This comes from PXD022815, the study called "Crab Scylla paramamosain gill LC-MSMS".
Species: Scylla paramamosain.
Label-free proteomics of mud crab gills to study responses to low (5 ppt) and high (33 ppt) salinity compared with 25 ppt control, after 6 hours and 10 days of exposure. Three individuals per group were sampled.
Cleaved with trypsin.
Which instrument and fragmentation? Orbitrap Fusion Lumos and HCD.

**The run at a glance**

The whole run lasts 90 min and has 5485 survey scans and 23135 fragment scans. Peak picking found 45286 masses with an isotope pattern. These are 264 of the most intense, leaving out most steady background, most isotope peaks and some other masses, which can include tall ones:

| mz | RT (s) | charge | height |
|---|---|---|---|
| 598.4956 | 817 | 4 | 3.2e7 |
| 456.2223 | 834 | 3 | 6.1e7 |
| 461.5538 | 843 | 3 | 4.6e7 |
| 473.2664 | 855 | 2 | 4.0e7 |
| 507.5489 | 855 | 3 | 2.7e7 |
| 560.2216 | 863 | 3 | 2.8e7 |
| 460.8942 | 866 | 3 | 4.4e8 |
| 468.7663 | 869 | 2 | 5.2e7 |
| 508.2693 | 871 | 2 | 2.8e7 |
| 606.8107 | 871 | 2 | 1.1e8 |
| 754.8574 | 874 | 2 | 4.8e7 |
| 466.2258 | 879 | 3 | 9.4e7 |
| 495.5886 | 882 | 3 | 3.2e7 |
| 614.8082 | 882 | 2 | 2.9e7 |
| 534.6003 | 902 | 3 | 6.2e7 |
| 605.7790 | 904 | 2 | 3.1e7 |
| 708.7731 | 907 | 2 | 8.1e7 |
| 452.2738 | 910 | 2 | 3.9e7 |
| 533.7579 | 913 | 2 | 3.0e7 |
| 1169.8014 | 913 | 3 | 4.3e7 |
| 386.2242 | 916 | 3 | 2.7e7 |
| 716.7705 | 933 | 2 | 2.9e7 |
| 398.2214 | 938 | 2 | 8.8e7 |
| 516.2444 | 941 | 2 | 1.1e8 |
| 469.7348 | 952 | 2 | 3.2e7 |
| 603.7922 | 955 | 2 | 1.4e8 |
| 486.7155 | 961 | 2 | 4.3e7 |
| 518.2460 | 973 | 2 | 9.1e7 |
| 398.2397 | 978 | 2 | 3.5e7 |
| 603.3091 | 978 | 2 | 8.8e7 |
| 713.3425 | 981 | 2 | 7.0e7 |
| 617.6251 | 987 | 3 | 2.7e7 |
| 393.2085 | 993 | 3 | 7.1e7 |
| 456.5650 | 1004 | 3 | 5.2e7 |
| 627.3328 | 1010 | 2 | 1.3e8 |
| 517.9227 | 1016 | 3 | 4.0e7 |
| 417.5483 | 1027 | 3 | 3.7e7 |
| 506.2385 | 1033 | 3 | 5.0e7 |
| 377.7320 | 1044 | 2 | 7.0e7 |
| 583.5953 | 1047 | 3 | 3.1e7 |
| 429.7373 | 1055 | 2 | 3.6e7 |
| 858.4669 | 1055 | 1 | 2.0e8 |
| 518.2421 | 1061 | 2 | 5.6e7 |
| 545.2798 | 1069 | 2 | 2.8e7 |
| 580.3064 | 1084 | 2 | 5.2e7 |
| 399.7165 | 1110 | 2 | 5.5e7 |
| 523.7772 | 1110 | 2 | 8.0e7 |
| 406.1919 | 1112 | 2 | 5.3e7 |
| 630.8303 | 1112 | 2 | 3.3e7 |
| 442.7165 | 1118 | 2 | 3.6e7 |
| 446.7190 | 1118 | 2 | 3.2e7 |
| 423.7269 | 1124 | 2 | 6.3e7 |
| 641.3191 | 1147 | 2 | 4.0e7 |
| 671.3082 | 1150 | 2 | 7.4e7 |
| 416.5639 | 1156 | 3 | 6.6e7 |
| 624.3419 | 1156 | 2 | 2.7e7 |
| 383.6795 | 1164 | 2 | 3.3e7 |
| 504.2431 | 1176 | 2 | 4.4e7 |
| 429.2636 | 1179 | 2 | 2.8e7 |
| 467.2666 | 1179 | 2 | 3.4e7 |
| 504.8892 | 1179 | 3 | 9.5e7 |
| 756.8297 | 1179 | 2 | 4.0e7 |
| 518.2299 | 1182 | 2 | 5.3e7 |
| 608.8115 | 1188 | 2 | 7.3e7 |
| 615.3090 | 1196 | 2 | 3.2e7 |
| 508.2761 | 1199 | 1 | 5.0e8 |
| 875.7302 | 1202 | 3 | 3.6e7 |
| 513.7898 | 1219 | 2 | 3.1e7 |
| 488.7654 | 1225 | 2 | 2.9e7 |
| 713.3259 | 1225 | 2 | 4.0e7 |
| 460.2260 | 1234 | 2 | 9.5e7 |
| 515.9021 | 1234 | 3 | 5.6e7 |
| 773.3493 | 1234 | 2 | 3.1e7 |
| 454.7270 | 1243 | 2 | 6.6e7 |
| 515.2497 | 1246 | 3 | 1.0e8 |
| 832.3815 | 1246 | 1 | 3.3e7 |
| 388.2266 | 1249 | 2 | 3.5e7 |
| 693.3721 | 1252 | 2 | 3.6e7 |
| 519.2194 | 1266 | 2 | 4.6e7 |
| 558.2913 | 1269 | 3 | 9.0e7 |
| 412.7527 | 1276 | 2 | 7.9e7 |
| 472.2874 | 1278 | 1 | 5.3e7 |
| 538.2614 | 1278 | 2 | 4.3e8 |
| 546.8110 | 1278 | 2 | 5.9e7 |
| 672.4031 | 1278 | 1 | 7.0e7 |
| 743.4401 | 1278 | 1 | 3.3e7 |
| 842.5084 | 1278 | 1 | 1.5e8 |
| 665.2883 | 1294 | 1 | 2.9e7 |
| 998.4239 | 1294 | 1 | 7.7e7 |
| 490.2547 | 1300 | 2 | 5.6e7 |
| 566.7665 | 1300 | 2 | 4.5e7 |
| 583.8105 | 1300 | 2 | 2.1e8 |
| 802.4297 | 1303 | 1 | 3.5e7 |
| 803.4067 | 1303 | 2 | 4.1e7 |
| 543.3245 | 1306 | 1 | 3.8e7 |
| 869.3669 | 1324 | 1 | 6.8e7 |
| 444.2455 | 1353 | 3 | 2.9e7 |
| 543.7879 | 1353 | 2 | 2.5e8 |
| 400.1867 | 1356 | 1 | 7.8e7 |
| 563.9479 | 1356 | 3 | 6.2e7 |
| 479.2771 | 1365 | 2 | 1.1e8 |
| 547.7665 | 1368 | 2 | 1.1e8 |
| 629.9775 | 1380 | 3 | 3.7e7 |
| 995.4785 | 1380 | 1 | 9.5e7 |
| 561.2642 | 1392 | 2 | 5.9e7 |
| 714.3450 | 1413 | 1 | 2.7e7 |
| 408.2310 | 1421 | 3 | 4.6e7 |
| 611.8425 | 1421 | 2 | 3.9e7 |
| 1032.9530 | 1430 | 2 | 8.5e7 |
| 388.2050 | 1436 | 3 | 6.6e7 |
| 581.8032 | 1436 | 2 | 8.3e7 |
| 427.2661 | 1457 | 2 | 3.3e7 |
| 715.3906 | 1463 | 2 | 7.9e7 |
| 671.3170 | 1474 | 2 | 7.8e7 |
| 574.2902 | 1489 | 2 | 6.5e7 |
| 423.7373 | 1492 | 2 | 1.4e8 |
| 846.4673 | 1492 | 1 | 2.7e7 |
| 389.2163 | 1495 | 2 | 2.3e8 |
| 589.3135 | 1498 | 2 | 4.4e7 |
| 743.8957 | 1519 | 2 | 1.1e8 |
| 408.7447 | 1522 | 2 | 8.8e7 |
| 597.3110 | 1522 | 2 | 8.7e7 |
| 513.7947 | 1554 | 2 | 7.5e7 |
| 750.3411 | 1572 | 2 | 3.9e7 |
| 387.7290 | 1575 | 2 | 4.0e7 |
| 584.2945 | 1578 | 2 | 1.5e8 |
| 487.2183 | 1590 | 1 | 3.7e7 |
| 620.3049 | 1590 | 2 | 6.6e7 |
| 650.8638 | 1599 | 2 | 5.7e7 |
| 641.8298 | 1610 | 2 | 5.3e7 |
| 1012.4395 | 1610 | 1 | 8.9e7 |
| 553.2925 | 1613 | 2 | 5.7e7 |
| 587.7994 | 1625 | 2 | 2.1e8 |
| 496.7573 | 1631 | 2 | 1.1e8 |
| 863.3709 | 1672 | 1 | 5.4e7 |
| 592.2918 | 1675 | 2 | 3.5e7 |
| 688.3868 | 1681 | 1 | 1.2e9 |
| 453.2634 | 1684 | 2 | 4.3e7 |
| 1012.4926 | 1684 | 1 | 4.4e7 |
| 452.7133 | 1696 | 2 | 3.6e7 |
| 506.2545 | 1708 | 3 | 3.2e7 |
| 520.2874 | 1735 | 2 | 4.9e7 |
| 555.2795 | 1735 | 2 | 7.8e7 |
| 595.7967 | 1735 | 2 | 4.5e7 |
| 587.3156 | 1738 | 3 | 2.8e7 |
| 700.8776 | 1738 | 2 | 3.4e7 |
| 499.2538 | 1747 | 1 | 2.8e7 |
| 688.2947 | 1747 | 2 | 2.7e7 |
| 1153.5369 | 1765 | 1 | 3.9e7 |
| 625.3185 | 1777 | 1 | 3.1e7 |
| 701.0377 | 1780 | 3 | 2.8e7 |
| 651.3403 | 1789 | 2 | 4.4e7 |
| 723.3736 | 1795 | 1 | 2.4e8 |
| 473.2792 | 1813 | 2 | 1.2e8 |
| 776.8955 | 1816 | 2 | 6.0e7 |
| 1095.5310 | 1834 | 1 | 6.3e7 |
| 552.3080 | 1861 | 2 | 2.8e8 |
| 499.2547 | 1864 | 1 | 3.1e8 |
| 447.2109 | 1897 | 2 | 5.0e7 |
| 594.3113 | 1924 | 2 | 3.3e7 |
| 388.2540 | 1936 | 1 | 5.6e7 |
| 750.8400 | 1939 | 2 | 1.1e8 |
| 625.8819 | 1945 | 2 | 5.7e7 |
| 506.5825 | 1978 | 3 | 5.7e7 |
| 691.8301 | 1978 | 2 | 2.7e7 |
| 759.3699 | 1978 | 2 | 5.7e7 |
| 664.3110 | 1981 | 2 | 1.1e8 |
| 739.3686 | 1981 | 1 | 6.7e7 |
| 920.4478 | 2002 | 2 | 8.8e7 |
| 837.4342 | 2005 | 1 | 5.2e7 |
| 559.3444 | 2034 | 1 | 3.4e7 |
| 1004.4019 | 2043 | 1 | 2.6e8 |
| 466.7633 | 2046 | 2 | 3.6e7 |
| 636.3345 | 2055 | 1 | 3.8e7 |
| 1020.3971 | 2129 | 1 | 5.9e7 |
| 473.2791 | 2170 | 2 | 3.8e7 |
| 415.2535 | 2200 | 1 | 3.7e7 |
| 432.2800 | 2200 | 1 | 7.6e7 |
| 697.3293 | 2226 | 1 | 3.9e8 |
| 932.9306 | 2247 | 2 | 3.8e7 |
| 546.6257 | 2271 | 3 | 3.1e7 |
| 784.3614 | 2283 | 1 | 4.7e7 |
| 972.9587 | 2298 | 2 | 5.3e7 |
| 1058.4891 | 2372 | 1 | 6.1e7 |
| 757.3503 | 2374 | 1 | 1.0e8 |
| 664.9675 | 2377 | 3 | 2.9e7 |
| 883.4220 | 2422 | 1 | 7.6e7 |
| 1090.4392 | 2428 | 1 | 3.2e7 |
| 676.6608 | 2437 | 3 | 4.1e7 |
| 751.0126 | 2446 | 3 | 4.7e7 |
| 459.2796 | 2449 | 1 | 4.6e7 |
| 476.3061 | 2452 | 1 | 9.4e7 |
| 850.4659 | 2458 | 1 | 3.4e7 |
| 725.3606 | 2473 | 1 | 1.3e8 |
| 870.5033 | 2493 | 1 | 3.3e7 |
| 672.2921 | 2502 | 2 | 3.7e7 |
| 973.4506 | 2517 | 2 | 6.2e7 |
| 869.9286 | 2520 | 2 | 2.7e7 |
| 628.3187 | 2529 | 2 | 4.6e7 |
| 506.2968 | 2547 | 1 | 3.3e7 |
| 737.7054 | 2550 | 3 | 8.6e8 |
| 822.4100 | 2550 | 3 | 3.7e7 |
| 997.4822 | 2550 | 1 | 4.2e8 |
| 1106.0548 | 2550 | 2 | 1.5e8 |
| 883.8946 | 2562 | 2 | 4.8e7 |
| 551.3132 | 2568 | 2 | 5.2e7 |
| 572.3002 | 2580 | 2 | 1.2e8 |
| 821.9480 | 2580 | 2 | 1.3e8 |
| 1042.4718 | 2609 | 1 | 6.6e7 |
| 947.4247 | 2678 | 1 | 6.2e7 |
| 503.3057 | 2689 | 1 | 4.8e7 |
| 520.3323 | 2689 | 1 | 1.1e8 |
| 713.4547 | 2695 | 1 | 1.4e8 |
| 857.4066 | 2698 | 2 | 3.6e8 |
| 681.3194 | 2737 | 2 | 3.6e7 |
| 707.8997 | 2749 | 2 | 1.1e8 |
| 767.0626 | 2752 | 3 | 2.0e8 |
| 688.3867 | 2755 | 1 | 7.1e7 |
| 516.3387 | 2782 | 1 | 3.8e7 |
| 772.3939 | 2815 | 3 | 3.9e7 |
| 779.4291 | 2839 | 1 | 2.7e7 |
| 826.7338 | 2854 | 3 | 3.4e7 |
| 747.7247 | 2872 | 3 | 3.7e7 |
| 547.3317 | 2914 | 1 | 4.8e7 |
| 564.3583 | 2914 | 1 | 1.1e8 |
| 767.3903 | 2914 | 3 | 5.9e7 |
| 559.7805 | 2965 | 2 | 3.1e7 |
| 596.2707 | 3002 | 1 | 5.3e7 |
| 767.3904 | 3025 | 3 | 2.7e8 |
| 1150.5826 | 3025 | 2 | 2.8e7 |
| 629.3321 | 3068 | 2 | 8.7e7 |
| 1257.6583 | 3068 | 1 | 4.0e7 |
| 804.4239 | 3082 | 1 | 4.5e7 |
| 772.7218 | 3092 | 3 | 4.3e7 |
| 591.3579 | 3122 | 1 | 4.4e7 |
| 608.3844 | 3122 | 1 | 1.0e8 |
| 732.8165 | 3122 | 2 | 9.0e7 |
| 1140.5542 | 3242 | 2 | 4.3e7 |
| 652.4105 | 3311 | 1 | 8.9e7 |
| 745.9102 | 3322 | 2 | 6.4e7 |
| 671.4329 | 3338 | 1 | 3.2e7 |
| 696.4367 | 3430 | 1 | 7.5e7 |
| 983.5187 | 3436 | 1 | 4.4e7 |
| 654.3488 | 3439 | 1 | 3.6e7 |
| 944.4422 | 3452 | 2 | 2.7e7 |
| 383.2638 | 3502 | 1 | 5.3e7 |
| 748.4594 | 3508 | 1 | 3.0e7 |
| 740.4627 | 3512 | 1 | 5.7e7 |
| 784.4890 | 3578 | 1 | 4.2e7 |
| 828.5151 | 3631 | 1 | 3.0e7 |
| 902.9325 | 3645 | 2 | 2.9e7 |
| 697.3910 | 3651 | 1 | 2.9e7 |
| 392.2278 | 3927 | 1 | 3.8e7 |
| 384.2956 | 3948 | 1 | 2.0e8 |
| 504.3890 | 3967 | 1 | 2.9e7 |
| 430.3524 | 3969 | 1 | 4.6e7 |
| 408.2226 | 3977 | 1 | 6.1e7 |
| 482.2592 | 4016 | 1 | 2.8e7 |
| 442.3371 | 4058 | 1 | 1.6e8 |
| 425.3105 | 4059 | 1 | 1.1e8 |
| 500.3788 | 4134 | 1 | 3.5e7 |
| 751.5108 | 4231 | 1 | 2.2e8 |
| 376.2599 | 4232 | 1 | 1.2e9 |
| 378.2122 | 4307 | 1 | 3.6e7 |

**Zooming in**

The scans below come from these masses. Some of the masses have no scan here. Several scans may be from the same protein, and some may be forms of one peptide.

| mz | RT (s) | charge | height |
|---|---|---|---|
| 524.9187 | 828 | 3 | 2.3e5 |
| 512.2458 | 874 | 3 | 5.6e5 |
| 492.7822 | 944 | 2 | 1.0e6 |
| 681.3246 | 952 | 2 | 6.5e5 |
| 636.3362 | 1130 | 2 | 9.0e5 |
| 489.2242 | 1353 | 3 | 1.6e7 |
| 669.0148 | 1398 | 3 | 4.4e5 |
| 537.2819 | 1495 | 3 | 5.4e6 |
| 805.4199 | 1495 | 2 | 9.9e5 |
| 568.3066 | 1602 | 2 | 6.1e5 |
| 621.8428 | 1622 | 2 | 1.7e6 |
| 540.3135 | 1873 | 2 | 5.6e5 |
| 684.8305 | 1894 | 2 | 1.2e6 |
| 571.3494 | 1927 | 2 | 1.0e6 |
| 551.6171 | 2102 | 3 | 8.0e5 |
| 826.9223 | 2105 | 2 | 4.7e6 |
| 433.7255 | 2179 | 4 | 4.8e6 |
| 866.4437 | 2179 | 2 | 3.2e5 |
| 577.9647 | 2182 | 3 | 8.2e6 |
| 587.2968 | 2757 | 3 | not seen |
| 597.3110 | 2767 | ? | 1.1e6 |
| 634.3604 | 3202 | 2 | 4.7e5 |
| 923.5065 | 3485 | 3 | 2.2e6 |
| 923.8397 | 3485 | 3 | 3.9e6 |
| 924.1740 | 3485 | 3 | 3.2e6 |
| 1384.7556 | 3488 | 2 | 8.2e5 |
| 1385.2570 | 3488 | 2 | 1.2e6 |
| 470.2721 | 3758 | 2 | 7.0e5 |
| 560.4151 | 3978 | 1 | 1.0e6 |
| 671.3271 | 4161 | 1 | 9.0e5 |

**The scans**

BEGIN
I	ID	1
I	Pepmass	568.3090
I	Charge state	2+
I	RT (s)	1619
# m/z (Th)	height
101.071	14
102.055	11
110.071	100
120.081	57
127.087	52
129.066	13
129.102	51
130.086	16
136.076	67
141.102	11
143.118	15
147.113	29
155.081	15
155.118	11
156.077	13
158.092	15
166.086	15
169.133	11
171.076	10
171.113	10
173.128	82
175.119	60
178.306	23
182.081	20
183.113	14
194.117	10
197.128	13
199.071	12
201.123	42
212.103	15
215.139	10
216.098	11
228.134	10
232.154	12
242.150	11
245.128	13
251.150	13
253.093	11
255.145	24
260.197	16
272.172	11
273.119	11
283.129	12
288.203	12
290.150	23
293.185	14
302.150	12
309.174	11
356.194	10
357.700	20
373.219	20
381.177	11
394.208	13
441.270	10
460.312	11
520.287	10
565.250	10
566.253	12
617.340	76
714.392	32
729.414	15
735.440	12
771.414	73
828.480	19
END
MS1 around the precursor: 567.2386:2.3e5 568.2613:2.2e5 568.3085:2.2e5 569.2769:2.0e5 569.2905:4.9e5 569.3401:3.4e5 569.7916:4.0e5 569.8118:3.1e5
Peptide candidates:
  TNGQFQSILK | high
From: Peptidase S1 domain-containing protein (O3P69_001225, A0AAW0UPB3)
Ions assigned:
m/z 147.113: y(1)
m/z 260.197: y(2)
m/z 460.312: y(4)
m/z 735.440: y(6)
m/z 216.098: b(2)
m/z 273.119: b(3)
m/z 129.102: y(1)-H2O
m/z 130.086: y(1)-NH3
m/z 199.071: b(2)-NH3
m/z 101.071: imm. Q
m/z 120.081: imm. F

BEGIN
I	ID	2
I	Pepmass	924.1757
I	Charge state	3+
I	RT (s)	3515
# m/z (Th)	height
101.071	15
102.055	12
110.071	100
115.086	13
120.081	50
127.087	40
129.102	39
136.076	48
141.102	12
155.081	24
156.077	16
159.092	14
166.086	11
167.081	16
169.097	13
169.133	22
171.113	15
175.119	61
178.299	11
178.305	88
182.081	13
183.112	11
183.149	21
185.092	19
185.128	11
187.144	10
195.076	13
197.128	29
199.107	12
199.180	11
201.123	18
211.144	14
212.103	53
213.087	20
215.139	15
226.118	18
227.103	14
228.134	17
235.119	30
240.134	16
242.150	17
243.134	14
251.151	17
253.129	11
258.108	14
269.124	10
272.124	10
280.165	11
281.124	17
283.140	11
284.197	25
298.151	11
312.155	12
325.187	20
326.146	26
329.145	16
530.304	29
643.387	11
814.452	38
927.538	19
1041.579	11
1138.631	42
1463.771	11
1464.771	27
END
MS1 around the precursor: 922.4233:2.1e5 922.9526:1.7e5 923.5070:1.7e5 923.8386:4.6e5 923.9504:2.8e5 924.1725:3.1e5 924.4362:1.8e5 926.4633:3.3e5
Peptide candidates:
  LGLLAEQLGVDPVPGGNPNLGNIGVAQR at M+2 | high
From: Peptidase S1 domain-containing protein (O3P69_001225, A0AAW0UPB3)
Ions assigned:
m/z 175.119: y(1)
m/z 530.304: y(5)
m/z 643.387: y(6)
m/z 814.452: y(8)
m/z 927.538: y(9)
m/z 1041.579: y(10)
m/z 1138.631: y(11)
m/z 1463.771: y(15)
m/z 171.113: b(2)
m/z 284.197: b(3)
m/z 101.071: imm. Q
m/z 102.055: imm. E
m/z 1464.771: y(15) isotope

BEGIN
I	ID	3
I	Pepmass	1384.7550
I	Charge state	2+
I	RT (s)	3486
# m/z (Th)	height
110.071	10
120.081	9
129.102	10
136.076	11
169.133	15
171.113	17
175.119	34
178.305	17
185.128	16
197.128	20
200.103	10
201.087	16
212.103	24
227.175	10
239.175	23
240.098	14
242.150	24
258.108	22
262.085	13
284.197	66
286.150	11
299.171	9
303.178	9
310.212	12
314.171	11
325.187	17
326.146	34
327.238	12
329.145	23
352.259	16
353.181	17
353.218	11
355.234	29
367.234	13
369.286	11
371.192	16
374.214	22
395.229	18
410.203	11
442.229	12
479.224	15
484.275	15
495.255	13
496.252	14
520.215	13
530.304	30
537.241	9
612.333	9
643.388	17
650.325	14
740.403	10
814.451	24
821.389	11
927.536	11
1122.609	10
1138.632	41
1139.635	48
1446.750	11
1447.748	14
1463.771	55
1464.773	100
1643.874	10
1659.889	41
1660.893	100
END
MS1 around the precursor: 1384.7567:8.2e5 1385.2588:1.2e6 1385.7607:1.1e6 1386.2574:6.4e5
Peptide candidates:
  LGLLAEQLGVDPVPGGNPNLGNIGVAQR | high
From: Peptidase S1 domain-containing protein (O3P69_001225, A0AAW0UPB3)
Ions assigned:
m/z 175.119: y(1)
m/z 303.178: y(2)
m/z 374.214: y(3)
m/z 530.304: y(5)
m/z 643.388: y(6)
m/z 814.451: y(8)
m/z 927.536: y(9)
m/z 1138.632: y(11)
m/z 1463.771: y(15)
m/z 1659.889: y(17)
m/z 171.113: b(2)
m/z 284.197: b(3)
m/z 286.150: y(2)-NH3
m/z 740.403: y(7)-NH3
m/z 1446.750: y(15)-NH3
m/z 212.103: internal-PGG
m/z 299.171: internal-QLG
m/z 314.171: internal-LAE
m/z 325.187: internal-PNL
m/z 326.146: internal-NPN
m/z 329.145: internal-AEQ
m/z 353.181: internal-EQL-H2O
m/z 355.234: internal-GLLA
m/z 371.192: internal-EQL
m/z 442.229: internal-LAEQ
m/z 496.252: internal-PNLGN
m/z 537.241: internal-PGGNPN
m/z 1139.635: y(11) isotope
m/z 1447.748: y(15)-NH3 isotope

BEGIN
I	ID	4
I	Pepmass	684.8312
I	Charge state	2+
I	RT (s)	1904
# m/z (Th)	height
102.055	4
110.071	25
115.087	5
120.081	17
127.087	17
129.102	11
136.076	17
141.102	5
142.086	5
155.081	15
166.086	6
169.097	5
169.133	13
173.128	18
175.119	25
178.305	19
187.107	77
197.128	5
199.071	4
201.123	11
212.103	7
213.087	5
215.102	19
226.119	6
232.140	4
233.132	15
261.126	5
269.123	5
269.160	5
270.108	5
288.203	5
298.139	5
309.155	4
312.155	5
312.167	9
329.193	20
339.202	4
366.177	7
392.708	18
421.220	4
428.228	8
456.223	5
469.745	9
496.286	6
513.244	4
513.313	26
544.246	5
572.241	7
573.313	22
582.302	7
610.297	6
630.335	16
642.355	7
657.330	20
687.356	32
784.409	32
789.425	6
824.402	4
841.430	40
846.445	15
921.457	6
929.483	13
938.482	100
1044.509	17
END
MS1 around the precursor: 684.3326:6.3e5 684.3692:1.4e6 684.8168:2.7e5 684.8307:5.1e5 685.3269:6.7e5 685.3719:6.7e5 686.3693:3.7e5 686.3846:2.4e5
Peptide candidates:
  DVTDPGPGGPFPGR | very high
From: Peptidase S1 domain-containing protein (O3P69_001225, A0AAW0UPB3)
Ions assigned:
m/z 175.119: y(1)
m/z 232.140: y(2)
m/z 329.193: y(3)
m/z 573.313: y(5)
m/z 630.335: y(6)
m/z 687.356: y(7)
m/z 784.409: y(8)
m/z 392.708: y(8)++
m/z 841.430: y(9)
m/z 421.220: y(9)++
m/z 938.482: y(10)
m/z 469.745: y(10)++
m/z 215.102: b(2)
m/z 312.167: y(3)-NH3
m/z 824.402: y(9)-NH3
m/z 921.457: y(10)-NH3
m/z 298.139: b(3)-H2O
m/z 187.107: a(2)
m/z 127.087: internal-PG-CO
m/z 155.081: internal-PG
m/z 173.128: internal-VT-CO
m/z 201.123: internal-VT
m/z 212.103: internal-GPG
m/z 213.087: internal-DP
m/z 269.123: internal-GPGG
m/z 270.108: internal-DPG
m/z 309.155: internal-PGPG
m/z 366.177: internal-PGPGG
m/z 456.223: internal-PGGPF
m/z 120.081: imm. F

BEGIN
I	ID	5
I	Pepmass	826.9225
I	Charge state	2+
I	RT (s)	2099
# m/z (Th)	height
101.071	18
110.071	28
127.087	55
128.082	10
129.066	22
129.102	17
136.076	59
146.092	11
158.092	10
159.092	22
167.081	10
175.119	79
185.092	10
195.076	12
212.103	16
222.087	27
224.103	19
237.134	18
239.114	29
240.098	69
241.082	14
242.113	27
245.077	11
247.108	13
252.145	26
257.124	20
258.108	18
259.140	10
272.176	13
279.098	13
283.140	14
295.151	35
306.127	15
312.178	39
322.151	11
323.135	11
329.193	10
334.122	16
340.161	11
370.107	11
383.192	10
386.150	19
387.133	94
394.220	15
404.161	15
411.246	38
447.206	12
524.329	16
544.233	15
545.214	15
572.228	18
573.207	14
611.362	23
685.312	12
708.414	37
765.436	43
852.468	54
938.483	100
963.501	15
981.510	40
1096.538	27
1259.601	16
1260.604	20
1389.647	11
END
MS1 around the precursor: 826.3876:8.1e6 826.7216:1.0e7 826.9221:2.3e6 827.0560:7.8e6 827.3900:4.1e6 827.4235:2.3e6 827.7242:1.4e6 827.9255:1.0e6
Peptide candidates: not identified

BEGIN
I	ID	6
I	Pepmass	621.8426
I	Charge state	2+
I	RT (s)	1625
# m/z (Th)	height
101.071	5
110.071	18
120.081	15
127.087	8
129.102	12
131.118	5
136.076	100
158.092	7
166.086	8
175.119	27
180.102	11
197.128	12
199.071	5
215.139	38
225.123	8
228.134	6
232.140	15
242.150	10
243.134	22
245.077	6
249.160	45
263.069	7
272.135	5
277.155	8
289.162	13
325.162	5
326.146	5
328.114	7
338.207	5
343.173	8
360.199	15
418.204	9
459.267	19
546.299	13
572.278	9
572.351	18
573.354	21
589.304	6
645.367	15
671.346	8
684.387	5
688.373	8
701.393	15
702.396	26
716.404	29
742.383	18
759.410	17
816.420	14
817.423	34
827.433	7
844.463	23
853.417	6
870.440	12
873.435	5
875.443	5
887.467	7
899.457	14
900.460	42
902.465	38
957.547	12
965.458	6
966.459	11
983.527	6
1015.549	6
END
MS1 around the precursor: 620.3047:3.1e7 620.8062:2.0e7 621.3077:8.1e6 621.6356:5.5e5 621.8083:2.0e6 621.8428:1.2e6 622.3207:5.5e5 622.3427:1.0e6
Peptide candidates:
  ELLQAVK(+43.01)ENR | high
From: CLIP domain-containing serine protease (O3P69_001712, A0AAW0V0G3)
Ions assigned:
m/z 175.119: y(1)
m/z 289.162: y(2)
m/z 418.204: y(3)
m/z 589.304: y(4)
m/z 688.373: y(5)
m/z 759.410: y(6)
m/z 887.467: y(7)
m/z 243.134: b(2)
m/z 158.092: y(1)-NH3
m/z 272.135: y(2)-NH3
m/z 572.278: y(4)-NH3
m/z 671.346: y(5)-NH3
m/z 742.383: y(6)-NH3
m/z 870.440: y(7)-NH3
m/z 983.527: y(8)-NH3
m/z 225.123: b(2)-H2O
m/z 338.207: b(3)-H2O
m/z 215.139: a(2)
m/z 101.071: imm. Q

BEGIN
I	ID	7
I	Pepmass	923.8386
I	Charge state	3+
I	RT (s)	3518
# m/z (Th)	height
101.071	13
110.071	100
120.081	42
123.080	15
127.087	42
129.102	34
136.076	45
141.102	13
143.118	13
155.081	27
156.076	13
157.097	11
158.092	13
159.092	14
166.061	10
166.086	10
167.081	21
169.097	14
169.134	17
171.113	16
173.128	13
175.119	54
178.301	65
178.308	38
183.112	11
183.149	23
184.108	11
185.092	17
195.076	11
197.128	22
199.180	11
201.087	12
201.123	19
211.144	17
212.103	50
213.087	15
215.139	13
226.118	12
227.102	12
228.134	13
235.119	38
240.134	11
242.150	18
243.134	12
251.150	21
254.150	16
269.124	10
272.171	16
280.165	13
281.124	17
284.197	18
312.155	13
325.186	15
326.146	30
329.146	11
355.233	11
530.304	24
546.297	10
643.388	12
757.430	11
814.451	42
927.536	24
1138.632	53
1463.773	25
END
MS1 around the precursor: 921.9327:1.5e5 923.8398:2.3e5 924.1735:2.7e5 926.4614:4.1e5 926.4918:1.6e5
Peptide candidates:
  LGLLAEQLGVDPVPGGNPNLGNIGVAQR at M+1 | high
From: Peptidase S1 domain-containing protein (O3P69_001225, A0AAW0UPB3)
Ions assigned:
m/z 175.119: y(1)
m/z 530.304: y(5)
m/z 643.388: y(6)
m/z 757.430: y(7)
m/z 814.451: y(8)
m/z 927.536: y(9)
m/z 1138.632: y(11)
m/z 1463.773: y(15)
m/z 171.113: b(2)
m/z 284.197: b(3)
m/z 158.092: y(1)-NH3
m/z 143.118: a(2)
m/z 212.103: internal-PGG
m/z 228.134: internal-GVA
m/z 254.150: internal-VPG
m/z 269.124: internal-GNP
m/z 312.155: internal-VDP
m/z 325.186: internal-PNL
m/z 326.146: internal-NPN
m/z 329.146: internal-AEQ
m/z 355.233: internal-GLLA
m/z 101.071: imm. Q

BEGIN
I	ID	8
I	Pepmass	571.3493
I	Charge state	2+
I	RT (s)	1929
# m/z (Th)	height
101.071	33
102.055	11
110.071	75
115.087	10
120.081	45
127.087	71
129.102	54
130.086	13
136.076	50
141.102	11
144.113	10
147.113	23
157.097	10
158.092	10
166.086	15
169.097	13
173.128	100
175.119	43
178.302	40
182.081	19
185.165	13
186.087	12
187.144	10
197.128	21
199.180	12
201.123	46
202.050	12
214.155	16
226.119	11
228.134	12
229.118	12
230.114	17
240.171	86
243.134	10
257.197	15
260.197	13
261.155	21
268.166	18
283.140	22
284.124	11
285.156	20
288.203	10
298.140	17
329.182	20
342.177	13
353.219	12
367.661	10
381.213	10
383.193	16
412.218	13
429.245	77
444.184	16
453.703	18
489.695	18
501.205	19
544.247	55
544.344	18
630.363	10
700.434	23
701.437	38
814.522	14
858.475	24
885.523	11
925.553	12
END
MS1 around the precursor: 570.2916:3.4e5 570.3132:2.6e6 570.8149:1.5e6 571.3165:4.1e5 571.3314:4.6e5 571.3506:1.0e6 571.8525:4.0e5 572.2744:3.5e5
Peptide candidates:
  TVQIGVGQVIK | high
From: peptidylprolyl isomerase (O3P69_010751, A0AAW0TG53)
Ions assigned:
m/z 147.113: y(1)
m/z 260.197: y(2)
m/z 544.344: y(5)
m/z 700.434: y(7)
m/z 201.123: b(2)
m/z 329.182: b(3)
m/z 129.102: y(1)-H2O
m/z 130.086: y(1)-NH3
m/z 173.128: a(2)
m/z 101.071: imm. Q

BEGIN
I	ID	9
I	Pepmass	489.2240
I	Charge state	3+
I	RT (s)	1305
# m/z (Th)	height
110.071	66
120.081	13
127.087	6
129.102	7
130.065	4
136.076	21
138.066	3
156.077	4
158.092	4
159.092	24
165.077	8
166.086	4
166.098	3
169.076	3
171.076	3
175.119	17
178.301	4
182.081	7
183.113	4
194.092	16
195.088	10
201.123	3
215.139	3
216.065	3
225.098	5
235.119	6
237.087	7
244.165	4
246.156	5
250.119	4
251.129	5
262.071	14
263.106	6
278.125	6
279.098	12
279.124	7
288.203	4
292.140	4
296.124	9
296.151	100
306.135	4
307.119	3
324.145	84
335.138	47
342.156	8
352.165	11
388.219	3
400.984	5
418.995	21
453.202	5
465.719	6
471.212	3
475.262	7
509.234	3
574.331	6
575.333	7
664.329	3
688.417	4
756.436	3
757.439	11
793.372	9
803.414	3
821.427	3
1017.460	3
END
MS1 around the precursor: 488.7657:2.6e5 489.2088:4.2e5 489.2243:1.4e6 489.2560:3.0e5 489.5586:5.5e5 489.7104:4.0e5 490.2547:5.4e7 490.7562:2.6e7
Peptide candidates:
  DGYISHEEFSGPK | high
From: peptidylprolyl isomerase (O3P69_010751, A0AAW0TG53)
Ions assigned:
m/z 244.165: y(2)
m/z 388.219: y(4)
m/z 664.329: y(6)
m/z 793.372: y(7)
m/z 465.719: y(8)++
m/z 1017.460: y(9)
m/z 509.234: y(9)++
m/z 129.102: y(1)-H2O
m/z 110.071: imm. H
m/z 120.081: imm. F
m/z 136.076: imm. Y

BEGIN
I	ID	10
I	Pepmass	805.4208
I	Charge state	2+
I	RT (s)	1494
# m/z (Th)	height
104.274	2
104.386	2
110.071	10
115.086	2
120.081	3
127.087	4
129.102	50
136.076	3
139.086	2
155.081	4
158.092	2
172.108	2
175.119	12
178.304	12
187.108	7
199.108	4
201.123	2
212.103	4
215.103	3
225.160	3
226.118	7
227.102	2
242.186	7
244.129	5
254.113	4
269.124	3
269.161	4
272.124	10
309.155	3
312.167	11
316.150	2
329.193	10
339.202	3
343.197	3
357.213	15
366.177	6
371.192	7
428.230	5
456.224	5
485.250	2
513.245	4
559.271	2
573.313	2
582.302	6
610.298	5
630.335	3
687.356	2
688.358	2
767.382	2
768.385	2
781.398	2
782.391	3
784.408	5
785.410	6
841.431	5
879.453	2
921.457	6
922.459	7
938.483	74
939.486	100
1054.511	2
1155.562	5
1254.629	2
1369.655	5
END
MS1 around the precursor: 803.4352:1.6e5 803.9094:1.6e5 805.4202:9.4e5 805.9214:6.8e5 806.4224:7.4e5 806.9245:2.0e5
Against scan 4, the neutral mass is about 241.18 Da heavier. Shared peaks include that scan's y(1), y(3), y(5), y(6), y(7), y(8), y(9) and y(10).
Peptide candidates:
  LKDVTDPGPGGPFPGR | very high
From: Peptidase S1 domain-containing protein (O3P69_001225, A0AAW0UPB3)
Ions assigned:
m/z 175.119: y(1)
m/z 329.193: y(3)
m/z 573.313: y(5)
m/z 630.335: y(6)
m/z 687.356: y(7)
m/z 784.408: y(8)
m/z 841.431: y(9)
m/z 938.483: y(10)
m/z 242.186: b(2)
m/z 357.213: b(3)
m/z 158.092: y(1)-NH3
m/z 312.167: y(3)-NH3
m/z 767.382: y(8)-NH3
m/z 921.457: y(10)-NH3
m/z 225.160: b(2)-NH3
m/z 339.202: b(3)-H2O
m/z 212.103: internal-GPG
m/z 269.124: internal-GPGG
m/z 309.155: internal-PGPG
m/z 316.150: internal-DVT
m/z 343.197: internal-KDV
m/z 366.177: internal-PGPGG
m/z 456.224: internal-PGGPF
m/z 120.081: imm. F
m/z 922.459: y(10)-NH3 isotope

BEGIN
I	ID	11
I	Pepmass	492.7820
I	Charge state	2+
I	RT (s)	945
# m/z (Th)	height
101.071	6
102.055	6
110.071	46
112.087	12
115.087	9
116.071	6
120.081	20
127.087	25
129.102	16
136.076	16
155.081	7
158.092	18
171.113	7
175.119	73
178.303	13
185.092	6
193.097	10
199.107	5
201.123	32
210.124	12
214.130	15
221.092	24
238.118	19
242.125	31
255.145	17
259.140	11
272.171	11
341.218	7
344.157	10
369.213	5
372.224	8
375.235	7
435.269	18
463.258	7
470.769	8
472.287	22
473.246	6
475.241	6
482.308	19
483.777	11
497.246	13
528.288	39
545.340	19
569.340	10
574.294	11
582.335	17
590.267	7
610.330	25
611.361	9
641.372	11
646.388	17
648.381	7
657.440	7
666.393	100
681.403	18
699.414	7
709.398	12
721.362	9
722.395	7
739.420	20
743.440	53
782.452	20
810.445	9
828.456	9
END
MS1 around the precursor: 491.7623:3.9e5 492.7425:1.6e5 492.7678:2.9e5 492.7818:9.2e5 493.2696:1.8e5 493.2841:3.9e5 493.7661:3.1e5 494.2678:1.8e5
Peptide candidates:
  (+27.99)-GRPTGIVTR | moderate
From: Peptidase S1 domain-containing protein (O3P69_001225, A0AAW0UPB3), if the peptide is right
Ions assigned:
m/z 175.119: y(1)
m/z 375.235: y(3)
m/z 545.340: y(5)
m/z 646.388: y(6)
m/z 743.440: y(7)
m/z 372.224: y(7)++
m/z 242.125: b(2)
m/z 497.246: b(5)
m/z 610.330: b(6)
m/z 709.398: b(7)
m/z 810.445: b(8)
m/z 158.092: y(1)-NH3
m/z 259.140: y(2)-NH3
m/z 214.130: a(2)
m/z 582.335: a(6)
m/z 681.403: a(7)
m/z 782.452: a(8)
m/z 483.777: precursor-H2O++
m/z 369.213: internal-PTGI
m/z 112.087: imm. R-NH3

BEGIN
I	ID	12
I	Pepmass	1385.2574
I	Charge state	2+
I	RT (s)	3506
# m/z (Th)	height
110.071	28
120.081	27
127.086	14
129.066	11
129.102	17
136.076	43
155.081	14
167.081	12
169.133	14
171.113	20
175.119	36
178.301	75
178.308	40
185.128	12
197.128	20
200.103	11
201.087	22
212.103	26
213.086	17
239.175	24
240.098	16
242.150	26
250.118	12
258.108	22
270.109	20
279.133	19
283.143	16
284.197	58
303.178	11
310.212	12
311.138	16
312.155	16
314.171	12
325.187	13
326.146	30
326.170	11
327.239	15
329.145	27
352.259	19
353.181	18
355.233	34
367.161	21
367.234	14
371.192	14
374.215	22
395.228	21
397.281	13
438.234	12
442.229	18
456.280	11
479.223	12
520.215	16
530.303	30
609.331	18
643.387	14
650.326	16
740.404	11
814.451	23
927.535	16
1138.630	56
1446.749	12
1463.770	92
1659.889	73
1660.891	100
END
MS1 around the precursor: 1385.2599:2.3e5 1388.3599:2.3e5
Peptide candidates:
  LGLLAEQLGVDPVPGGNPNLGNIGVAQR at M+1 | high
From: Peptidase S1 domain-containing protein (O3P69_001225, A0AAW0UPB3)
Ions assigned:
m/z 175.119: y(1)
m/z 303.178: y(2)
m/z 374.215: y(3)
m/z 530.303: y(5)
m/z 643.387: y(6)
m/z 814.451: y(8)
m/z 927.535: y(9)
m/z 1138.630: y(11)
m/z 1463.770: y(15)
m/z 1659.889: y(17)
m/z 171.113: b(2)
m/z 284.197: b(3)
m/z 397.281: b(4)
m/z 740.404: y(7)-NH3
m/z 1446.749: y(15)-NH3
m/z 212.103: internal-PGG
m/z 312.155: internal-VDP
m/z 314.171: internal-LAE
m/z 325.187: internal-PNL
m/z 326.146: internal-NPN
m/z 329.145: internal-AEQ
m/z 353.181: internal-EQL-H2O
m/z 355.233: internal-GLLA
m/z 371.192: internal-EQL
m/z 442.229: internal-LAEQ
m/z 609.331: internal-PNLGNI
m/z 1660.891: y(17) isotope

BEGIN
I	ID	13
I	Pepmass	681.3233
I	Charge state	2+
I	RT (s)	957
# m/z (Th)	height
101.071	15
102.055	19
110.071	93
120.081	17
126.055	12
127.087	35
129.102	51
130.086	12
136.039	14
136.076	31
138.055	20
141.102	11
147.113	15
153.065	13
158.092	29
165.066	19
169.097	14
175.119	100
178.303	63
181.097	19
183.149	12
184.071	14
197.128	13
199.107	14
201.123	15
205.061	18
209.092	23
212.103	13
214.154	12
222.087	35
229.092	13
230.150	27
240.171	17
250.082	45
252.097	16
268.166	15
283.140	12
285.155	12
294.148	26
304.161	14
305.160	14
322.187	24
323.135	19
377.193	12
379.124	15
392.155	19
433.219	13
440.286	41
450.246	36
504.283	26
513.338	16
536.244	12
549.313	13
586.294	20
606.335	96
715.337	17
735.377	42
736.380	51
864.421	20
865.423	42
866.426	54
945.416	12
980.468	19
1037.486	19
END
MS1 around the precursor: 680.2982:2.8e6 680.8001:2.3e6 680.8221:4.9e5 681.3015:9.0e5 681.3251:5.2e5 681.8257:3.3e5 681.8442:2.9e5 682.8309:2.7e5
Peptide candidates:
  QLNQYEAPNER | low
From: Uncharacterized protein (O3P69_008686, A0AAW0SL51), if the peptide is right
Ions assigned:
m/z 175.119: y(1)
m/z 304.161: y(2)
m/z 586.294: y(5)
m/z 715.337: y(6)
m/z 158.092: y(1)-NH3
m/z 101.071: a(1)
m/z 214.154: a(2)
m/z 102.055: imm. E
m/z 136.076: imm. Y

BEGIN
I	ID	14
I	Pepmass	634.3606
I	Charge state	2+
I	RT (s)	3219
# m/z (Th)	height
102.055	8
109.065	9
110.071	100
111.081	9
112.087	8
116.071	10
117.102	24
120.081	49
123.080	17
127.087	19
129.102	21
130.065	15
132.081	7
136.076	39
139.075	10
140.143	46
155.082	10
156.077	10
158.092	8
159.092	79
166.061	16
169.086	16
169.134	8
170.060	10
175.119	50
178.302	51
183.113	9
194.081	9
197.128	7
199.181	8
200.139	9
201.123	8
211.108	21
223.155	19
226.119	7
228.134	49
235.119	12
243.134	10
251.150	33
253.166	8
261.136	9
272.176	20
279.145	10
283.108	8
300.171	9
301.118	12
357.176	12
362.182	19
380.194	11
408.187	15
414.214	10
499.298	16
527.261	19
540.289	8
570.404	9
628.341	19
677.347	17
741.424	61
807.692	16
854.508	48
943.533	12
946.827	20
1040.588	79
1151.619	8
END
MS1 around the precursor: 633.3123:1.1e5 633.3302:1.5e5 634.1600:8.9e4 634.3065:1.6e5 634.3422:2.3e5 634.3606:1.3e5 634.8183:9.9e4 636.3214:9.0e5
Peptide candidates:
  VQWILENLRP | very high
From: CLIP domain-containing serine protease (O3P69_001712, A0AAW0V0G3)
Ions assigned:
m/z 116.071: y(1)
m/z 499.298: y(4)
m/z 628.341: y(5)
m/z 741.424: y(6)
m/z 854.508: y(7)
m/z 1040.588: y(8)
m/z 228.134: b(2)
m/z 414.214: b(3)
m/z 1151.619: y(9)-NH3
m/z 211.108: b(2)-NH3
m/z 200.139: a(2)
m/z 357.176: internal-LEN
m/z 102.055: imm. E
m/z 112.087: imm. R-NH3
m/z 159.092: imm. W

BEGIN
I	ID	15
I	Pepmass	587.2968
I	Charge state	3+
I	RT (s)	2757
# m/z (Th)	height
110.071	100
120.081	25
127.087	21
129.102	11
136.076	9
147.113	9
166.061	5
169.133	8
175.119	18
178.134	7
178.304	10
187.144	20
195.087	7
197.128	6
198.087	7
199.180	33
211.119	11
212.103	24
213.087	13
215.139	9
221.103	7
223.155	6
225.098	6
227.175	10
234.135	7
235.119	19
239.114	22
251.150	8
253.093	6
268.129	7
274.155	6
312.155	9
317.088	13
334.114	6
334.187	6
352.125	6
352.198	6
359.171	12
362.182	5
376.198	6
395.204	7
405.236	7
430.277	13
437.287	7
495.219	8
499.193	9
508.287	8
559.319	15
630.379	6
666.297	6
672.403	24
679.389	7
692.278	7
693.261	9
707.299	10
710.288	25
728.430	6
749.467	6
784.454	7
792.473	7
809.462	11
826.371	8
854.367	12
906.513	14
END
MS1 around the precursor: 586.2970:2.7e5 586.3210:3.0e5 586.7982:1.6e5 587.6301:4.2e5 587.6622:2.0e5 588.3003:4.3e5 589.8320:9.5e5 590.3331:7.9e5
Peptide candidates:
  (+27.99)-TLDHPDFPHLEVGVR | low
From: Peptidase S1 domain-containing protein (O3P69_001225, A0AAW0UPB3), if the peptide is right
Ions assigned:
m/z 175.119: y(1)
m/z 430.277: y(4)
m/z 559.319: y(5)
m/z 672.403: y(6)
m/z 809.462: y(7)
m/z 405.236: y(7)++
m/z 906.513: y(8)
m/z 495.219: b(4)
m/z 707.299: b(6)
m/z 854.367: b(7)
m/z 215.139: a(2)
m/z 826.371: a(7)
m/z 110.071: imm. H
m/z 120.081: imm. F

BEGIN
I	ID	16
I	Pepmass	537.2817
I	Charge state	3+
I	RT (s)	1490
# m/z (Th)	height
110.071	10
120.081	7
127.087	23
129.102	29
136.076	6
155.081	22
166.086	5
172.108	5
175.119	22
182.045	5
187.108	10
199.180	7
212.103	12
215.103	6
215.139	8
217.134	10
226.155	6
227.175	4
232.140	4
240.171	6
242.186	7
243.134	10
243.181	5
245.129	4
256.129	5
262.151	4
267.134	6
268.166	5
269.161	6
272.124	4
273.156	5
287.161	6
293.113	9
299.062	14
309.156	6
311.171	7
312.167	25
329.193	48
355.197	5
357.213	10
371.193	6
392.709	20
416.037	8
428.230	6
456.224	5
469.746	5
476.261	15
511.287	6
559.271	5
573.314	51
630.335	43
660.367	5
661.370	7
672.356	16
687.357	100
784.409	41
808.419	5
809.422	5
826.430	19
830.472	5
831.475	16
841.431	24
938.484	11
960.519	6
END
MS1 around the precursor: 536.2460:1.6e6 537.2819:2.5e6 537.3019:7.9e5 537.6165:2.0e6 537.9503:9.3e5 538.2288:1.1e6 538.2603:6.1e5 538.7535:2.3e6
Same neutral mass as scan 10, in a different charge state and at about the same time. The peaks in common include that scan's y(1), y(3), y(5), y(6), y(7), y(8), y(9) and y(10).
Peptide candidates:
  LKDVTDPGPGGPFPGR | very high
From: Peptidase S1 domain-containing protein (O3P69_001225, A0AAW0UPB3)
Ions assigned:
m/z 175.119: y(1)
m/z 232.140: y(2)
m/z 329.193: y(3)
m/z 476.261: y(4)
m/z 573.314: y(5)
m/z 287.161: y(5)++
m/z 630.335: y(6)
m/z 687.357: y(7)
m/z 784.409: y(8)
m/z 392.709: y(8)++
m/z 841.431: y(9)
m/z 938.484: y(10)
m/z 469.746: y(10)++
m/z 242.186: b(2)
m/z 357.213: b(3)
m/z 672.356: b(6)
m/z 826.430: b(8)
m/z 312.167: y(3)-NH3
m/z 808.419: b(8)-H2O
m/z 127.087: internal-PG-CO
m/z 155.081: internal-PG
m/z 187.108: internal-DV-CO
m/z 212.103: internal-GPG
m/z 215.103: internal-DV
m/z 217.134: internal-PF-CO
m/z 245.129: internal-PF
m/z 309.156: internal-PGPG
m/z 456.224: internal-PGGPF
m/z 120.081: imm. F
m/z 809.422: b(8)-H2O isotope

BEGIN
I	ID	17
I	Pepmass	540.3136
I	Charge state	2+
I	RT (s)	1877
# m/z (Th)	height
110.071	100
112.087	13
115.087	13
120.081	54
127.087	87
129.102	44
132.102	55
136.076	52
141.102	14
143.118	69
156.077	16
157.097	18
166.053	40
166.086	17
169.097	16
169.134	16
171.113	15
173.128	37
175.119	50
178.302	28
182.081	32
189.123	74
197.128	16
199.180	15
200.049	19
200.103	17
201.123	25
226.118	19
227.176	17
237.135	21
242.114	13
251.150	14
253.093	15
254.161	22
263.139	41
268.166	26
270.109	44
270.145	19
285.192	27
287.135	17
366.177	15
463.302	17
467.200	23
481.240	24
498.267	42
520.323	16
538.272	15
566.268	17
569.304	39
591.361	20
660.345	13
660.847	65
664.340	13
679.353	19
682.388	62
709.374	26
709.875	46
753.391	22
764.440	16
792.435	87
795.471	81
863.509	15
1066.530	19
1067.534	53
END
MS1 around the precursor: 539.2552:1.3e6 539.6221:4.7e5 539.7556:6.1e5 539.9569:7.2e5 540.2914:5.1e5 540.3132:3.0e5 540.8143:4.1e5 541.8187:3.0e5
Peptide candidates:
  LLVHGASGGVGL | very high
From: Enoyl reductase (ER) domain-containing protein (O3P69_018292, A0AAW0TJ03)
Ions assigned:
m/z 132.102: y(1)
m/z 189.123: y(2)
m/z 227.176: b(2)
m/z 463.302: b(4)
m/z 520.323: b(5)
m/z 591.361: b(6)
m/z 792.435: b(9)
m/z 171.113: y(2)-H2O
m/z 199.180: a(2)
m/z 764.440: a(9)
m/z 110.071: imm. H

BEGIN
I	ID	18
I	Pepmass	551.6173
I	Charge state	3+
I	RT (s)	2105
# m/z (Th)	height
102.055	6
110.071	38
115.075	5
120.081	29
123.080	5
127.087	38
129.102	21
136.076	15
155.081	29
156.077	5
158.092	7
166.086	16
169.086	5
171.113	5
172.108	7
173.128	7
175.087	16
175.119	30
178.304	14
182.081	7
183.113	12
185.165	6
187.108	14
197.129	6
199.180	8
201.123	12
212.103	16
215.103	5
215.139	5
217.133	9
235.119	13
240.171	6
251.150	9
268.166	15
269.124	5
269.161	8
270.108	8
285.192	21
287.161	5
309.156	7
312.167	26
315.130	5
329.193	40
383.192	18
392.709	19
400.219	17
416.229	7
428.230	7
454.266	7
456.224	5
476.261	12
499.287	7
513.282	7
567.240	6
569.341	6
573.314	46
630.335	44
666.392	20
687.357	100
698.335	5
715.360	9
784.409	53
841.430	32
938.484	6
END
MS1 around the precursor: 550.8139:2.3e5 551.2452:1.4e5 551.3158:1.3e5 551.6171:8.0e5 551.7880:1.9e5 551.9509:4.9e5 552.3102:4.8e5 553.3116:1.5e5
Relative to scan 10, this peptide measures about 43.00 Da heavier. The peaks in common include that scan's y(1), y(3), y(5), y(6), y(7), y(8), y(9) and y(10). Moved by the same mass: scan 10's b(2) to 285.192, b(3) to 400.219.
Peptide candidates:
  LK(+43.01)DVTDPGPGGPFPGR | moderate
  (+43.01)-LKDVTDPGPGGPFPGR | very low
From: Peptidase S1 domain-containing protein (O3P69_001225, A0AAW0UPB3)
Ions assigned (best match):
m/z 175.119: y(1)
m/z 329.193: y(3)
m/z 476.261: y(4)
m/z 573.314: y(5)
m/z 287.161: y(5)++
m/z 630.335: y(6)
m/z 687.357: y(7)
m/z 784.409: y(8)
m/z 392.709: y(8)++
m/z 841.430: y(9)
m/z 938.484: y(10)
m/z 285.192: b(2)
m/z 400.219: b(3)
m/z 499.287: b(4)
m/z 715.360: b(6)
m/z 158.092: y(1)-NH3
m/z 312.167: y(3)-NH3
m/z 268.166: b(2)-NH3
m/z 383.192: b(3)-NH3
m/z 698.335: b(6)-NH3
m/z 127.087: internal-PG-CO
m/z 155.081: internal-PG
m/z 173.128: internal-VT-CO
m/z 183.113: internal-VT-H2O
m/z 187.108: internal-DV-CO
m/z 201.123: internal-VT
m/z 212.103: internal-GPG
m/z 215.103: internal-DV
m/z 269.124: internal-GPGG
m/z 270.108: internal-DPG
m/z 309.156: internal-PGPG
m/z 456.224: internal-PGGPF
m/z 120.081: imm. F

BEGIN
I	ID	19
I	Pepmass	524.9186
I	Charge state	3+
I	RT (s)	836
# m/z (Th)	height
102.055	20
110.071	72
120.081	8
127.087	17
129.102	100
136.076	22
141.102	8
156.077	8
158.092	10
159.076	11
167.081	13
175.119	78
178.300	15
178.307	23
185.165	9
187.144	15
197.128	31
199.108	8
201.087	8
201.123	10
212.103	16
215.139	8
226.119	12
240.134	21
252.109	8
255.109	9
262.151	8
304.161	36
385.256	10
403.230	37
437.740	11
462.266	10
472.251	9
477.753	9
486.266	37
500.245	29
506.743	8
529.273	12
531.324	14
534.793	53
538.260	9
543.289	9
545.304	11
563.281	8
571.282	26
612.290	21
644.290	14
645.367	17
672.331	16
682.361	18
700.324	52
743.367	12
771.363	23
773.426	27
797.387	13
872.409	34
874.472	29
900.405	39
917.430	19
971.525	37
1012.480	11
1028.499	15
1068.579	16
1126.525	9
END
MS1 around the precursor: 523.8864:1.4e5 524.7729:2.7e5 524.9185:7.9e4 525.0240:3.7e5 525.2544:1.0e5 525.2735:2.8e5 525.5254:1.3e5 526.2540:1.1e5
Peptide candidates:
  ITAPNSQDHM(+15.99)TVSR | moderate
From: Microtubule-actin cross-linking factor 1 (O3P69_011965, A0AAW0SK90), if the peptide is right
Ions assigned:
m/z 175.119: y(1)
m/z 262.151: y(2)
m/z 462.266: y(4)
m/z 644.290: y(11)++
m/z 215.139: b(2)
m/z 158.092: y(1)-NH3
m/z 545.304: y(5)-CH4SO
m/z 682.361: y(6)-CH4SO
m/z 797.387: y(7)-CH4SO
m/z 1012.480: y(9)-CH4SO
m/z 1126.525: y(10)-CH4SO
m/z 612.290: y(11)-CH4SO++
m/z 197.128: b(2)-H2O
m/z 187.144: a(2)
m/z 110.071: imm. H

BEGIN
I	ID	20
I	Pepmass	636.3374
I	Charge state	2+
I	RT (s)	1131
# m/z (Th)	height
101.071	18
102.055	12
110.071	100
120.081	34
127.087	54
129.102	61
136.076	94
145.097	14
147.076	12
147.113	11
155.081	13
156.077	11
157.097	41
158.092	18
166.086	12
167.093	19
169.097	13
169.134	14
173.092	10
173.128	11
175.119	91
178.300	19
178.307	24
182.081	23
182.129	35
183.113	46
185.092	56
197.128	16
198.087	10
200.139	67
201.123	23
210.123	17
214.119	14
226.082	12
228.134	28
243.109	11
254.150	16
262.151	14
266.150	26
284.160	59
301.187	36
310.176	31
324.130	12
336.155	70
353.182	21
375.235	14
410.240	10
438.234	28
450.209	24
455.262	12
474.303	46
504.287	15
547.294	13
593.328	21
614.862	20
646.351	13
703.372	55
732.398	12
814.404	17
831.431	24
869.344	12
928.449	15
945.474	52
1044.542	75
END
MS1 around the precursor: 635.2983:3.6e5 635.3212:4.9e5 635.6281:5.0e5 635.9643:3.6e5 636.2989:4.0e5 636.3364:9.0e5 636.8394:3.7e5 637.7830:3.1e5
Peptide candidates:
  QVVNQGGDVLSR | very high
From: Microtubule-actin cross-linking factor 1 (O3P69_011965, A0AAW0SK90)
Ions assigned:
m/z 175.119: y(1)
m/z 262.151: y(2)
m/z 375.235: y(3)
m/z 474.303: y(4)
m/z 646.351: y(6)
m/z 703.372: y(7)
m/z 831.431: y(8)
m/z 945.474: y(9)
m/z 1044.542: y(10)
m/z 228.134: b(2)
m/z 158.092: y(1)-NH3
m/z 814.404: y(8)-NH3
m/z 928.449: y(9)-NH3
m/z 210.123: b(2)-H2O
m/z 310.176: b(3)-NH3
m/z 101.071: a(1)
m/z 200.139: a(2)
m/z 243.109: internal-QGG

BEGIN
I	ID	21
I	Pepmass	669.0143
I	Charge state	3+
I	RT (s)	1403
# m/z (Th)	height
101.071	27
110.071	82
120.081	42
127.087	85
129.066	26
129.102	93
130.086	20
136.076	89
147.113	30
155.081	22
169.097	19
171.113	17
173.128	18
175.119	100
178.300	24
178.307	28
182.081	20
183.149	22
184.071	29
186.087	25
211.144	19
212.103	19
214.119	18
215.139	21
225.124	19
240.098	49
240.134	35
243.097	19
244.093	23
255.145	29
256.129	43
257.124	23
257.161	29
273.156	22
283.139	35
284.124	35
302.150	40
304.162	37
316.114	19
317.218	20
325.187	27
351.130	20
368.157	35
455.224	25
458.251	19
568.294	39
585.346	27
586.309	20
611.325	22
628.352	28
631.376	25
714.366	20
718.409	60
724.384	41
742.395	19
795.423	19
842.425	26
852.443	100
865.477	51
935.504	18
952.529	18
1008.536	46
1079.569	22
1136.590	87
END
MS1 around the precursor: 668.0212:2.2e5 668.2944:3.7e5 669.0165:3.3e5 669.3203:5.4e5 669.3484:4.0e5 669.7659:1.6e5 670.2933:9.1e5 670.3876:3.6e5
Peptide candidates:
  GSGVGAGVGAGVGAGVGAGVGQAHR | high
From: Uncharacterized protein (O3P69_008686, A0AAW0SL51)
Ions assigned:
m/z 175.119: y(1)
m/z 568.294: y(5)
m/z 724.384: y(7)
m/z 795.423: y(8)
m/z 852.443: y(9)
m/z 1008.536: y(11)
m/z 1079.569: y(12)
m/z 1136.590: y(13)
m/z 184.071: b(3)-H2O
m/z 283.139: b(4)-H2O
m/z 186.087: internal-GAG
m/z 214.119: internal-GVG
m/z 257.124: internal-GQA
m/z 101.071: imm. Q
m/z 110.071: imm. H

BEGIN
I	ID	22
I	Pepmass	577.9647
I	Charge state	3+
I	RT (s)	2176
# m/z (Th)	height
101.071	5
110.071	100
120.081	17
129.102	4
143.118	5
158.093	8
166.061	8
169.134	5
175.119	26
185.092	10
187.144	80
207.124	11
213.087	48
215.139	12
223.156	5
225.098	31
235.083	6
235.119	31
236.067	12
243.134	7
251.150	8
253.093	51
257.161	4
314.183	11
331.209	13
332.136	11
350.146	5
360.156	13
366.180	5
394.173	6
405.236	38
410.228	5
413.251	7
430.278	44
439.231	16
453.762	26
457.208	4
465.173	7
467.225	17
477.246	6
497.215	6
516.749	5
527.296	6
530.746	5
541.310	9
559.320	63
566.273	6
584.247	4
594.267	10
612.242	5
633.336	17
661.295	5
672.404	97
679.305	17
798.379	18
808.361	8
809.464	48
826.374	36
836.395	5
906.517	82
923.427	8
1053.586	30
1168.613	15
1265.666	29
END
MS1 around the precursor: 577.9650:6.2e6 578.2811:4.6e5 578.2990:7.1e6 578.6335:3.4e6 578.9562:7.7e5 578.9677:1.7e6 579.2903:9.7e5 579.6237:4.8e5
Peptide candidates:
  TLDHPDFPHLEVGVR | very high
From: Peptidase S1 domain-containing protein (O3P69_001225, A0AAW0UPB3)
Ions assigned:
m/z 175.119: y(1)
m/z 331.209: y(3)
m/z 430.278: y(4)
m/z 559.320: y(5)
m/z 672.404: y(6)
m/z 809.464: y(7)
m/z 405.236: y(7)++
m/z 906.517: y(8)
m/z 453.762: y(8)++
m/z 1053.586: y(9)
m/z 527.296: y(9)++
m/z 1168.613: y(10)
m/z 1265.666: y(11)
m/z 633.336: y(11)++
m/z 215.139: b(2)
m/z 467.225: b(4)
m/z 679.305: b(6)
m/z 826.374: b(7)
m/z 923.427: b(8)
m/z 530.746: b(9)++
m/z 158.093: y(1)-NH3
m/z 257.161: y(2)-NH3
m/z 314.183: y(3)-NH3
m/z 413.251: y(4)-NH3
m/z 541.310: y(5)-H2O
m/z 661.295: b(6)-H2O
m/z 808.361: b(7)-H2O
m/z 187.144: a(2)
m/z 439.231: a(4)
m/z 798.379: a(7)
m/z 185.092: internal-PD-CO
m/z 207.124: internal-HP-CO
m/z 213.087: internal-PD
m/z 223.156: internal-HL-CO
m/z 225.098: internal-DH-CO
m/z 235.119: internal-HP
m/z 243.134: internal-LE
m/z 251.150: internal-HL
m/z 253.093: internal-DH
m/z 350.146: internal-DHP
m/z 360.156: internal-PDF
m/z 366.180: internal-LDH
m/z 457.208: internal-PDFP
m/z 465.173: internal-DHPD
m/z 477.246: internal-PHLE
m/z 497.215: internal-HPDF
m/z 594.267: internal-PDFPH
m/z 110.071: imm. H
m/z 120.081: imm. F

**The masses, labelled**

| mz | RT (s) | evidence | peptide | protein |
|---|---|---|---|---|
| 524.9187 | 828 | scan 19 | ITAPNSQDHM(+15.99)TVSR (uncertain) | Microtubule-actin cross-linking factor 1 (A0AAW0SK90), if the peptide is right |
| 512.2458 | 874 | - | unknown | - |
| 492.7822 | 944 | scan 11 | (+27.99)-GRPTGIVTR (uncertain) | Peptidase S1 domain-containing protein (A0AAW0UPB3), if the peptide is right |
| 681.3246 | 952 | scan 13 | QLNQYEAPNER (only a guess) | Uncharacterized protein (A0AAW0SL51), if the peptide is right |
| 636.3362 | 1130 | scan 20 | QVVNQGGDVLSR | Microtubule-actin cross-linking factor 1 (A0AAW0SK90) |
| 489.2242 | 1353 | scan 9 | DGYISHEEFSGPK | peptidylprolyl isomerase (A0AAW0TG53) |
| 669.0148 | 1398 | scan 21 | GSGVGAGVGAGVGAGVGAGVGQAHR | Uncharacterized protein (A0AAW0SL51) |
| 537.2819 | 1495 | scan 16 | LKDVTDPGPGGPFPGR | Peptidase S1 domain-containing protein (A0AAW0UPB3) |
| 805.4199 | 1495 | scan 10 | LKDVTDPGPGGPFPGR | Peptidase S1 domain-containing protein (A0AAW0UPB3) |
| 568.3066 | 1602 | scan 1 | TNGQFQSILK | Peptidase S1 domain-containing protein (A0AAW0UPB3) |
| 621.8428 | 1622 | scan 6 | ELLQAVK(+43.01)ENR | CLIP domain-containing serine protease (A0AAW0V0G3) |
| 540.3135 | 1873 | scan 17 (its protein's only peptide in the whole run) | LLVHGASGGVGL | Enoyl reductase (ER) domain-containing protein (A0AAW0TJ03) (rests on one peptide) |
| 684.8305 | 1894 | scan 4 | DVTDPGPGGPFPGR | Peptidase S1 domain-containing protein (A0AAW0UPB3) |
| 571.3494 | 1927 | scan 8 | TVQIGVGQVIK | peptidylprolyl isomerase (A0AAW0TG53) |
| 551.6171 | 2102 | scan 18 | LK(+43.01)DVTDPGPGGPFPGR (site uncertain) | Peptidase S1 domain-containing protein (A0AAW0UPB3) |
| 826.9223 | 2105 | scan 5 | unknown | - |
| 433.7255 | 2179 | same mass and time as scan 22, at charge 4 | TLDHPDFPHLEVGVR | Peptidase S1 domain-containing protein (A0AAW0UPB3) |
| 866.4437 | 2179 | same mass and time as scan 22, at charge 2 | TLDHPDFPHLEVGVR | Peptidase S1 domain-containing protein (A0AAW0UPB3) |
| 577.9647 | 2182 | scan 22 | TLDHPDFPHLEVGVR | Peptidase S1 domain-containing protein (A0AAW0UPB3) |
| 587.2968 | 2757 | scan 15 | (+27.99)-TLDHPDFPHLEVGVR (only a guess) | Peptidase S1 domain-containing protein (A0AAW0UPB3), if the peptide is right |
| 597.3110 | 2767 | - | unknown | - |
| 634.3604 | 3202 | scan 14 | VQWILENLRP | CLIP domain-containing serine protease (A0AAW0V0G3) |
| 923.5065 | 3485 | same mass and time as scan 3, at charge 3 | LGLLAEQLGVDPVPGGNPNLGNIGVAQR | Peptidase S1 domain-containing protein (A0AAW0UPB3) |
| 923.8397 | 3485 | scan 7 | LGLLAEQLGVDPVPGGNPNLGNIGVAQR at M+1 | Peptidase S1 domain-containing protein (A0AAW0UPB3) |
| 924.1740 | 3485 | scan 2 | LGLLAEQLGVDPVPGGNPNLGNIGVAQR at M+2 | Peptidase S1 domain-containing protein (A0AAW0UPB3) |
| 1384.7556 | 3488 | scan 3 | LGLLAEQLGVDPVPGGNPNLGNIGVAQR | Peptidase S1 domain-containing protein (A0AAW0UPB3) |
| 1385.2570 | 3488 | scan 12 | LGLLAEQLGVDPVPGGNPNLGNIGVAQR at M+1 | Peptidase S1 domain-containing protein (A0AAW0UPB3) |
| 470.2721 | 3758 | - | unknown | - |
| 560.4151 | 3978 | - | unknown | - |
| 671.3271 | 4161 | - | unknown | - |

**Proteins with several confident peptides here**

- Scans 1, 2, 3, 4, 7, 10, 12, 16, 18 and 22: 5 peptides of Peptidase S1 domain-containing protein (O3P69_001225, A0AAW0UPB3). These scans cover residues 31-58, 108-123, 196-210 and 273-282 of its 380 residues. Scans 11 and 15 may belong here too.
- Scans 6 and 14: 2 peptides of CLIP domain-containing serine protease (O3P69_001712, A0AAW0V0G3). These scans cover residues 49-58 and 365-374 of its 374 residues.
- Scans 8 and 9: 2 peptides of peptidylprolyl isomerase (O3P69_010751, A0AAW0TG53). These scans cover residues 68-78 and 188-200 of its 204 residues.